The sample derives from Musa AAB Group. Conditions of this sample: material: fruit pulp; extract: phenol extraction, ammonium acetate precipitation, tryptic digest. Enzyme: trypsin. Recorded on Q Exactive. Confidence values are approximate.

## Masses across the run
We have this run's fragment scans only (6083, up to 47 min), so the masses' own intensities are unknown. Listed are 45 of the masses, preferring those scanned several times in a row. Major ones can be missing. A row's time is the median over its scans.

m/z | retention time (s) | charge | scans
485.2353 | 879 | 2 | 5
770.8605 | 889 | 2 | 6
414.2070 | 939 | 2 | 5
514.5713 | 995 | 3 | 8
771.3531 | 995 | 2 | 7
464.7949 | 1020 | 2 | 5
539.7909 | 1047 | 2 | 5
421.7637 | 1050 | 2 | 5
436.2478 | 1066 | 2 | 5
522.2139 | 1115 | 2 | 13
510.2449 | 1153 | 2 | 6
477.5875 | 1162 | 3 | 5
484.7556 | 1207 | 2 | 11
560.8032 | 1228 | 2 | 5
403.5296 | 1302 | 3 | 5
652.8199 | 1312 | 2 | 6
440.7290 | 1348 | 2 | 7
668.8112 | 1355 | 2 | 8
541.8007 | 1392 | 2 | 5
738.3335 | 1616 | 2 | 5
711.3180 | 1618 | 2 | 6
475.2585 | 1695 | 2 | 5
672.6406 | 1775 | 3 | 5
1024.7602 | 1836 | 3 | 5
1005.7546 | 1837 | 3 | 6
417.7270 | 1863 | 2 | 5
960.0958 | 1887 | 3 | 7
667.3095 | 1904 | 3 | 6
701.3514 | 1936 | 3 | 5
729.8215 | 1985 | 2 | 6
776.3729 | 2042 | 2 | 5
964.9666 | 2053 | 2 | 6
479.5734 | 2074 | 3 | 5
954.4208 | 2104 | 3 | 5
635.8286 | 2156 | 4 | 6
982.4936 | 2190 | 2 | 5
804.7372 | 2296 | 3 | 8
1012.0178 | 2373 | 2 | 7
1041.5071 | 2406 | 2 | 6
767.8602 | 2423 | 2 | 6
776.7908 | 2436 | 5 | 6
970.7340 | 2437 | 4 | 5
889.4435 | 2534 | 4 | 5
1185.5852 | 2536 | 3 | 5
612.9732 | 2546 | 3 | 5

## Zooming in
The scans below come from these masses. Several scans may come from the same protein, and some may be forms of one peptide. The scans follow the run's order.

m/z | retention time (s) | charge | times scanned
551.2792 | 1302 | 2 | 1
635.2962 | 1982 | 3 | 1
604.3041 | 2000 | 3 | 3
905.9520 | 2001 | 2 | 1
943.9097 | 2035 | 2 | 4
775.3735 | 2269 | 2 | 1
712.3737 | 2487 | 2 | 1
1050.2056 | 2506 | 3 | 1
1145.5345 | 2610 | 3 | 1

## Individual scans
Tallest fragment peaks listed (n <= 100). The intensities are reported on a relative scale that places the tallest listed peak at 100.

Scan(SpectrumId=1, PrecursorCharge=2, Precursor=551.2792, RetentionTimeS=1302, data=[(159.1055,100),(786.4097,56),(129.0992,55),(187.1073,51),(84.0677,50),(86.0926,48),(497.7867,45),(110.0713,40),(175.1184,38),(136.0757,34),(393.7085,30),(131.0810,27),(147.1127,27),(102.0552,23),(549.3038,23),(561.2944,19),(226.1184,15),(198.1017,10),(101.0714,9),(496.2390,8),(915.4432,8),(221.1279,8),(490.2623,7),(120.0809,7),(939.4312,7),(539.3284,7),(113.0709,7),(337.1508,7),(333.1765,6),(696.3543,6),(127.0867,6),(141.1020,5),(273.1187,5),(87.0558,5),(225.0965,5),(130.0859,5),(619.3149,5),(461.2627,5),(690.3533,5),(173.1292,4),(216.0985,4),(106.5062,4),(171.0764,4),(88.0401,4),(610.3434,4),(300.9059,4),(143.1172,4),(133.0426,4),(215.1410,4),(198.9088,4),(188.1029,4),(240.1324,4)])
Peptide candidates: no reliable match

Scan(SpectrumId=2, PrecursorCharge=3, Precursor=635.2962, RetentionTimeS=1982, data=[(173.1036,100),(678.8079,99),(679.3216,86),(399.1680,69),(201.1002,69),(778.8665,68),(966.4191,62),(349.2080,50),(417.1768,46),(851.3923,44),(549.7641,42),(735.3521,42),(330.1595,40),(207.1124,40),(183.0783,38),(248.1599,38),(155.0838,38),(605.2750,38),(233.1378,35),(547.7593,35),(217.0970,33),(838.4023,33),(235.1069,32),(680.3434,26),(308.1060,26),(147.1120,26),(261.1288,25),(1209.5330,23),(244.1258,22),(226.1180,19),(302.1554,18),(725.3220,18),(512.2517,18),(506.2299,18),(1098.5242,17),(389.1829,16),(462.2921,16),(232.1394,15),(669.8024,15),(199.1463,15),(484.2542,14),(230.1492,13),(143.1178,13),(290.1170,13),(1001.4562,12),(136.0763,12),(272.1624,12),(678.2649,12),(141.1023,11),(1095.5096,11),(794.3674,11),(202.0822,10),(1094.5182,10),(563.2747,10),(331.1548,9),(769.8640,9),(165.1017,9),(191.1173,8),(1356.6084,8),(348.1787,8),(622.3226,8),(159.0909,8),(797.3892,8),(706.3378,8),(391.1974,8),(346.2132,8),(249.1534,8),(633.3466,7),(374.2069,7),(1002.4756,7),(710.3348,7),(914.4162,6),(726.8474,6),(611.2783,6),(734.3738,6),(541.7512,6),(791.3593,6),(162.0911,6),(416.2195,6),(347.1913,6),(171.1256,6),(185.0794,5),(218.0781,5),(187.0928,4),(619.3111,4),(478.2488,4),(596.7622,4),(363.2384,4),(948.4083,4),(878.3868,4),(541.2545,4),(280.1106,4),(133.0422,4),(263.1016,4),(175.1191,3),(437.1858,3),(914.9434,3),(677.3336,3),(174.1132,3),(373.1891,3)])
Peptide candidates:
* EAFSLFDKDGDGC[Carbamidomethyl]ITTK (99%)
Protein: Receptor kinase 1 (MUK42_14254, A0A9E7L708, Musa troglodytarum)
Fragment ions: 133.0422: imm. C(cam) | 147.1120: y1+ | 183.0783: b2-H2O+ | 230.1492: y2-H2O+ | 248.1599: y2+ | 349.2080: y3+ | 391.1974: FDK internal | 417.1768: b4-H2O+ | 462.2921: y4+ | 547.7593: y10++ | 596.7622: y11-NH3++ | 605.2750: y11++ | 622.3226: y5+ | 669.8024: y12-H2O++ | 677.3336: b6-H2O+ | 678.8079: y12++ | 735.3521: y13++ | 769.8640: y14-H2O++ | 778.8665: y14++ | 794.3674: y7+ | 851.3923: y8+ | 948.4083: y9-H2O+ | 966.4191: y9+ | 1094.5182: y10+ | 1209.5330: y11+ | 1356.6084: y12+
Likely also present: GIPYLNTYDGR (2+, m/z 634.82): 175.1191: y1+ | 232.1394: y2+ | 611.2783: y5+ | 725.3220: y6+ | 838.4023: y7+ | 1098.5242: y9+

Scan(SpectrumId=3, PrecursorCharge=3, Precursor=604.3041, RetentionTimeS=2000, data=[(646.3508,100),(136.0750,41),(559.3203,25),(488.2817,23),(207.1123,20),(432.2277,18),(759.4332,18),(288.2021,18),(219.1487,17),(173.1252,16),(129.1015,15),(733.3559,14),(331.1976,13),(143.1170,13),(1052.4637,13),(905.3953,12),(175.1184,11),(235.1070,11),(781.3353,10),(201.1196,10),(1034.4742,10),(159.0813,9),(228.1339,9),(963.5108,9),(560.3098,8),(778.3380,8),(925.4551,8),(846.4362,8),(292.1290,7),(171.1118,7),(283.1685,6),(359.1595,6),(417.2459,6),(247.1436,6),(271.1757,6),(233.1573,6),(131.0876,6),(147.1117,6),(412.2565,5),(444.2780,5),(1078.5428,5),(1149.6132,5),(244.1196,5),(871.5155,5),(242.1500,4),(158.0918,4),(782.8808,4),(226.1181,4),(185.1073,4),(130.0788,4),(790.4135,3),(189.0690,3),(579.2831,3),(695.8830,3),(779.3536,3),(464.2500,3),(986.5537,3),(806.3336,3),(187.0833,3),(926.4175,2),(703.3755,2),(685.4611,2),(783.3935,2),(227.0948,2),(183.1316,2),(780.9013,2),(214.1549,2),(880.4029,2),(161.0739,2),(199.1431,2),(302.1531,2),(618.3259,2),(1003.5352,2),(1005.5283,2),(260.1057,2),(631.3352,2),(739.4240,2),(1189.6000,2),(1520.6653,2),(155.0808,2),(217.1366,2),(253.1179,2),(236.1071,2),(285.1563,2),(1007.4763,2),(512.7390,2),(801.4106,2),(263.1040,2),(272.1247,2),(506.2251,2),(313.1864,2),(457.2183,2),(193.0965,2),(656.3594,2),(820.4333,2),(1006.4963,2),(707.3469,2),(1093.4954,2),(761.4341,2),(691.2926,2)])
Peptide candidates:
* VFDKDQDGFISAAELR (99%)
Protein: Receptor kinase 1 (MUK42_14254, A0A9E7L708, Musa troglodytarum)
Fragment ions: 158.0918: y1-NH3+ | 175.1184: y1+ | 219.1487: a2+ | 235.1070: FD-CO internal | 247.1436: b2+ | 263.1040: FD internal | 271.1757: y2-NH3+ | 272.1247: AAE internal | 288.2021: y2+ | 417.2459: y3+ | 488.2817: y4+ | 506.2251: FDKD internal | 559.3203: y5+ | 646.3508: y6+ | 733.3559: b6+ | 759.4332: y7+ | 782.8808: y14++ | 905.3953: b8+ | 1052.4637: b9+ | 1078.5428: y10+

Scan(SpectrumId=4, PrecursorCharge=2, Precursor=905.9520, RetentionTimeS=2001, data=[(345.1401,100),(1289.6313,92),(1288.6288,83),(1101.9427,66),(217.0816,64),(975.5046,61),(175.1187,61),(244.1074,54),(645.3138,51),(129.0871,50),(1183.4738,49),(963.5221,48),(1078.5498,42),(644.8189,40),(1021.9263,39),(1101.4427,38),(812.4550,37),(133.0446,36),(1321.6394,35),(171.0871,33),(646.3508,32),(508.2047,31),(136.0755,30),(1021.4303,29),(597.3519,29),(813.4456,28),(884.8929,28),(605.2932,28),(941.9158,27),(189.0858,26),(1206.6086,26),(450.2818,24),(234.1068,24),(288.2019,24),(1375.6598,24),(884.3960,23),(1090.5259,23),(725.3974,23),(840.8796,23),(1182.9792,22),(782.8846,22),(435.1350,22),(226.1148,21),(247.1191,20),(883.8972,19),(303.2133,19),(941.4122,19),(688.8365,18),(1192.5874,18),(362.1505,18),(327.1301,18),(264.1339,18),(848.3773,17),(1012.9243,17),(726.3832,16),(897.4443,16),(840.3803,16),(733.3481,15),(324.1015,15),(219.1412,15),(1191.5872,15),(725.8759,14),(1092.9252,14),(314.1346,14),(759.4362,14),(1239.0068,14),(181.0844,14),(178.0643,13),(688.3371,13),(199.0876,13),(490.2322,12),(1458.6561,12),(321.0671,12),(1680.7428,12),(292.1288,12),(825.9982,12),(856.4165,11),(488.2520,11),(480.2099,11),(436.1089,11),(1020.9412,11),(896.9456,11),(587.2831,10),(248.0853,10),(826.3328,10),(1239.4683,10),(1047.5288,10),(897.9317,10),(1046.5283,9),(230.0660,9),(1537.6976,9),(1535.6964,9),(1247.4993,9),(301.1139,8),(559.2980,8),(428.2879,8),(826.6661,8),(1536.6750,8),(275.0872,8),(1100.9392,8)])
Same neutral mass as scan 3, in a different charge state and at about the same time. Recurring here: scan 3's b6+, y1+, y2+, y6+, y7+, y10+ and y14++.
Peptide candidates:
* VFDKDQDGFISAAELR (99%)
Protein: Receptor kinase 1 (MUK42_14254, A0A9E7L708, Musa troglodytarum)
Fragment ions: 175.1187: y1+ | 288.2019: y2+ | 587.2831: b5-H2O+ | 605.2932: b5+ | 646.3508: y6+ | 733.3481: b6+ | 759.4362: y7+ | 782.8846: y14++ | 848.3773: b7+ | 856.4165: y15++ | 896.9456: precursor-H2O++ | 897.4443: precursor-NH3++ | 963.5221: y9+ | 1078.5498: y10+ | 1206.6086: y11+ | 1321.6394: y12+

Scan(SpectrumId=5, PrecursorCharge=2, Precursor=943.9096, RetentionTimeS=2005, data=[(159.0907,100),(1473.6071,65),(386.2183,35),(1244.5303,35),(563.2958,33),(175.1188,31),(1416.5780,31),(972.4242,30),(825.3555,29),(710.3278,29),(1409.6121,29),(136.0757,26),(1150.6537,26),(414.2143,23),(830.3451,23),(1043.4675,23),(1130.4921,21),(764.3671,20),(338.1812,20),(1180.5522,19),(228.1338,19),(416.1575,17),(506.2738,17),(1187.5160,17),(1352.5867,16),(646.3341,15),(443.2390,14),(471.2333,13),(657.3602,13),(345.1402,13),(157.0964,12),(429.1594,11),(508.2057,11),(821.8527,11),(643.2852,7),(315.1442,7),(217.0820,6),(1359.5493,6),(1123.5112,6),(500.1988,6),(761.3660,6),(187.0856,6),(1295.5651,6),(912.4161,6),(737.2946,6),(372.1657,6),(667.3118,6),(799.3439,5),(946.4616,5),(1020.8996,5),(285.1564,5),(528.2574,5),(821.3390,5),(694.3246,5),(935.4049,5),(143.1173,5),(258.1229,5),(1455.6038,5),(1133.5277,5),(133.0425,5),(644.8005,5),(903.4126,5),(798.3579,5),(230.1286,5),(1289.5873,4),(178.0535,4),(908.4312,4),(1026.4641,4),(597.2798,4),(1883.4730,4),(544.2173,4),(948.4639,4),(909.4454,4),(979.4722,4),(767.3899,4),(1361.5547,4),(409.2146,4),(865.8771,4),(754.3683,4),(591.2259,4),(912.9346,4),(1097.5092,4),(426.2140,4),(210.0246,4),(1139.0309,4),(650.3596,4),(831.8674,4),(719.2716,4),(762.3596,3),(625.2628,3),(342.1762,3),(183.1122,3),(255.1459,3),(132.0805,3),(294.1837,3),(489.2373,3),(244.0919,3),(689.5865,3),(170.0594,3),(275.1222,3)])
Peptide candidates: none found

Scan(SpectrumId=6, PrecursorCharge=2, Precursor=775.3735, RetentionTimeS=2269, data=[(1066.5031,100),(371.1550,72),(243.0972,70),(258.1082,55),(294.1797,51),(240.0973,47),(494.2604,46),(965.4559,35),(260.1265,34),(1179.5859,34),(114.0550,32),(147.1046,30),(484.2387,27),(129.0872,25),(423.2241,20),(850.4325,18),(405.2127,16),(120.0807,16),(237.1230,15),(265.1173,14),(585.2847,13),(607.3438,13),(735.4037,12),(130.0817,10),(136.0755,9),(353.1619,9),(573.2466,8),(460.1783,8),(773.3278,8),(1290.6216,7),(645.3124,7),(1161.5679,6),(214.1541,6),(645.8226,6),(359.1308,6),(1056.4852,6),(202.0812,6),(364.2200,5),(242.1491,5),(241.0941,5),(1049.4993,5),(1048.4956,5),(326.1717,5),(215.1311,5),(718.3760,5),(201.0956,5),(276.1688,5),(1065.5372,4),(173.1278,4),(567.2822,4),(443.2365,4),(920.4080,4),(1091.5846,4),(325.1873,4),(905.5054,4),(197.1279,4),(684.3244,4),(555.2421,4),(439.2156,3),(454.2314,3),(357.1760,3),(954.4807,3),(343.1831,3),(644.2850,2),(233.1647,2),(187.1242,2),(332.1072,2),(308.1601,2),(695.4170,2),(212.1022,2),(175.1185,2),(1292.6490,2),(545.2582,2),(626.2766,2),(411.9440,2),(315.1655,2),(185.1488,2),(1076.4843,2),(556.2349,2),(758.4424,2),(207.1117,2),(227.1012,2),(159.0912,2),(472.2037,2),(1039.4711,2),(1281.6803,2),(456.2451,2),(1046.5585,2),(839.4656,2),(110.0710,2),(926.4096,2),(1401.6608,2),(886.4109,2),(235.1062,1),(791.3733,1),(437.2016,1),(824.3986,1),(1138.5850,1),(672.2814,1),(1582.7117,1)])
Peptide candidates:
* [Acetyl]-AEQLTDDQIAEFK (99%)
Protein: Receptor kinase 1 (MUK42_14254, A0A9E7L708, Musa troglodytarum)
Fragment ions: 114.0550: b1+ | 120.0807: imm. F | 214.1541: QL-CO internal | 240.0973: EQ-H2O internal | 242.1491: QL internal | 243.0972: b2+ | 258.1082: EQ internal | 276.1688: y2-H2O+ | 294.1797: y2+ | 332.1072: TDD internal | 357.1760: DQI internal | 371.1550: b3+ | 405.2127: y3-H2O+ | 423.2241: y3+ | 456.2451: a4+ | 472.2037: DDQI internal | 484.2387: b4+ | 494.2604: y4+ | 567.2822: b5-H2O+ | 585.2847: b5+ | 607.3438: y5+ | 718.3760: y6-NH3+ | 735.4037: y6+ | 850.4325: y7+ | 965.4559: y8+ | 1048.4956: y9-H2O+ | 1049.4993: y9-H2O+ isotope | 1056.4852: b9+ | 1066.5031: y9+ | 1161.5679: y10-H2O+ | 1179.5859: y10+ | 1290.6216: y11-NH3+

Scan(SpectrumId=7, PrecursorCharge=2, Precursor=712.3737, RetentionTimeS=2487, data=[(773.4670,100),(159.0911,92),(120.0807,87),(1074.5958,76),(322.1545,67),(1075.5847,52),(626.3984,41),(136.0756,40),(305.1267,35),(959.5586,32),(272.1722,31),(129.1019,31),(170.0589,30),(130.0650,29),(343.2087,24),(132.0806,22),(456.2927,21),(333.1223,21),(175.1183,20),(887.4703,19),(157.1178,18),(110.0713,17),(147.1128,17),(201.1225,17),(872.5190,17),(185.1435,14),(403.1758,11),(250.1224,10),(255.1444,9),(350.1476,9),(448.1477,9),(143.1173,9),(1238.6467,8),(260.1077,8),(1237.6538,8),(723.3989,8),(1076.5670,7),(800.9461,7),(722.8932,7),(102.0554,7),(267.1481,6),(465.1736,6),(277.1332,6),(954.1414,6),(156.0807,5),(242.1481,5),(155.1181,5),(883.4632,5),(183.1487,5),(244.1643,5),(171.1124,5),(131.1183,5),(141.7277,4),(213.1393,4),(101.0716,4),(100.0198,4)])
Peptide candidates: not identified

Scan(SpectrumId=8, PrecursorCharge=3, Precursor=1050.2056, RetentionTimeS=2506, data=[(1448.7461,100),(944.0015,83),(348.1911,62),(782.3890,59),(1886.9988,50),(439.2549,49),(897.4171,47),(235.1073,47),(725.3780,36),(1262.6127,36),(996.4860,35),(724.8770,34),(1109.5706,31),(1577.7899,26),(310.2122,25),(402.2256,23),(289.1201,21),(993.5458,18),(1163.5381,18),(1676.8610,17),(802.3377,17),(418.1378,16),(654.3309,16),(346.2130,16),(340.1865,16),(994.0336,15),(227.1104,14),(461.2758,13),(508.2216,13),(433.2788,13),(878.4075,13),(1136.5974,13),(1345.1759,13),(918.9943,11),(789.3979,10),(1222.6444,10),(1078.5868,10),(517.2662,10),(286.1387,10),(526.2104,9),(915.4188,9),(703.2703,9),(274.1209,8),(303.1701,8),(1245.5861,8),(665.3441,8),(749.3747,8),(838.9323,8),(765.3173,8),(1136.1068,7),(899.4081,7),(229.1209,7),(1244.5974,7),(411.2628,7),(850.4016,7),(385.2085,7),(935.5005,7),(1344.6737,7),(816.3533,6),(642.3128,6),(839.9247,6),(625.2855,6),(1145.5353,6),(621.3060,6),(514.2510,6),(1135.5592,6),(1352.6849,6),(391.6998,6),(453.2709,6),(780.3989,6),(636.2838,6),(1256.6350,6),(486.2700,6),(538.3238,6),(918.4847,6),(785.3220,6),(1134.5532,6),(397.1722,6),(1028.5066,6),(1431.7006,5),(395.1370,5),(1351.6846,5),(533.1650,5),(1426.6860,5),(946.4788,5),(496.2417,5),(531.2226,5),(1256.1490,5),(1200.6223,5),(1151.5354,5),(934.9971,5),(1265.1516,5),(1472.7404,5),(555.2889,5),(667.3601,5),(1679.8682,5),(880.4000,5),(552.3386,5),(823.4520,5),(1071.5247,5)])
Peptide candidates: no peptide assigned

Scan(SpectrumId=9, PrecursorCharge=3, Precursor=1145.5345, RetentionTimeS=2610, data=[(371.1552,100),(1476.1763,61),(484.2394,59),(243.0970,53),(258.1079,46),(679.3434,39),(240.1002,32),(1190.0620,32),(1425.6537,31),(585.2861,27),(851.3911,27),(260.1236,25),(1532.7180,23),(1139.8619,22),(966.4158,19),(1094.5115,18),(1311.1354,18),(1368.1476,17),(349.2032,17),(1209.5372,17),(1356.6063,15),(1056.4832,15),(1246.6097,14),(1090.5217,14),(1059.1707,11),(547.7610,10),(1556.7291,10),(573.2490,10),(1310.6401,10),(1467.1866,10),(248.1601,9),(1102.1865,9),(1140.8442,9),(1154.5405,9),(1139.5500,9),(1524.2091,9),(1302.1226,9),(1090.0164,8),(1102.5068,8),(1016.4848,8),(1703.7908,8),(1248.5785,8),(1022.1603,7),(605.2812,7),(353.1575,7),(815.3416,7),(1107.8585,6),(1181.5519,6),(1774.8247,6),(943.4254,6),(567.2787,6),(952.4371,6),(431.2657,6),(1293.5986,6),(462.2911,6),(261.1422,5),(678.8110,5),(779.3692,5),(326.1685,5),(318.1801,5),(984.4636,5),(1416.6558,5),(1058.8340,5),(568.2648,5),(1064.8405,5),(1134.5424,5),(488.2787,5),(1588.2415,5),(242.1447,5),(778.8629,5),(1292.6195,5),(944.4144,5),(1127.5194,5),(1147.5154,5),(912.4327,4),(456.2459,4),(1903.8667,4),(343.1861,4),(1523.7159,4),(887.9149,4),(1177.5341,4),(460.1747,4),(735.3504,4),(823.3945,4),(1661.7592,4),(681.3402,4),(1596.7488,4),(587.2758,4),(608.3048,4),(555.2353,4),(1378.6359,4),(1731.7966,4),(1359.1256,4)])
Compared with scan 6, the neutral mass is about 1884.85 Da heavier. Recurring here: that scan's b2+, b3+, b4+, b5+ and b9+.
Peptide candidates:
* [Acetyl]-AEQLTDDQIAEFKEAFSLFDKDGDGC[Carbamidomethyl]ITTK (99%)
Protein: Receptor kinase 1 (MUK42_14254, A0A9E7L708, Musa troglodytarum)
Fragment ions: 243.0970: b2+ | 248.1601: y2+ | 258.1079: EQ internal | 349.2032: y3+ | 371.1552: b3+ | 456.2459: a4+ | 462.2911: y4+ | 484.2394: b4+ | 547.7610: y10++ | 567.2787: b5-H2O+ | 568.2648: b5-NH3+ | 585.2861: b5+ | 605.2812: y11++ | 678.8110: y12++ | 679.3434: y6+ | 735.3504: y13++ | 778.8629: y14++ | 779.3692: y14++ isotope | 815.3416: b7+ | 851.3911: y8+ | 887.9149: y16++ | 943.4254: y17-H2O++ | 952.4371: y17++ | 966.4158: y9+ | 1016.4848: y18++ | 1056.4832: b9+ | 1064.8405: y28+++ | 1090.0164: y19++ | 1090.5217: y19++ isotope | 1094.5115: y10+ | 1107.8585: y29+++ | 1127.5194: b10+ | 1139.8619: precursor-NH3+++ | 1154.5405: y20++ | 1181.5519: y21-NH3++ | 1190.0620: y21++ | 1209.5372: y11+ | 1246.6097: y22++ | 1292.6195: b22++ | 1302.1226: y23-NH3++ | 1310.6401: y23++ | 1311.1354: y23++ isotope | 1356.6063: y12+ | 1359.1256: y24-H2O++ | 1368.1476: y24++ | 1378.6359: b24++ | 1416.6558: y25-H2O++ | 1425.6537: y25++ | 1467.1866: y26-H2O++ | 1476.1763: y26++ | 1523.7159: y27-H2O++ | 1524.2091: y27-NH3++ | 1532.7180: y27++ | 1556.7291: y14+ | 1588.2415: y28-NH3++ | 1596.7488: y28++ | 1703.7908: y15+ | 1731.7966: b15+ | 1774.8247: y16+ | 1903.8667: y17+

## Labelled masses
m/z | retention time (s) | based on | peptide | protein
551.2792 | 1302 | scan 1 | unassigned | -
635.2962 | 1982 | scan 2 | EAFSLFDKDGDGC[Carbamidomethyl]ITTK | Receptor kinase 1 (A0A9E7L708)
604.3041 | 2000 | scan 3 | VFDKDQDGFISAAELR | Receptor kinase 1 (A0A9E7L708)
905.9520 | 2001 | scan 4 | VFDKDQDGFISAAELR | Receptor kinase 1 (A0A9E7L708)
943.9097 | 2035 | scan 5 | unassigned | -
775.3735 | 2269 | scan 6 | [Acetyl]-AEQLTDDQIAEFK | Receptor kinase 1 (A0A9E7L708)
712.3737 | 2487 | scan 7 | unassigned | -
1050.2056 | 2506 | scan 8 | unassigned | -
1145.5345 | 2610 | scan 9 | [Acetyl]-AEQLTDDQIAEFKEAFSLFDKDGDGC[Carbamidomethyl]ITTK | Receptor kinase 1 (A0A9E7L708)

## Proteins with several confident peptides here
- Scans 2, 3, 4, 6 and 9: 4 peptides of Receptor kinase 1 (MUK42_14254, A0A9E7L708, Musa troglodytarum). These scans cover residues 49-78 and 139-154 of its 196 residues.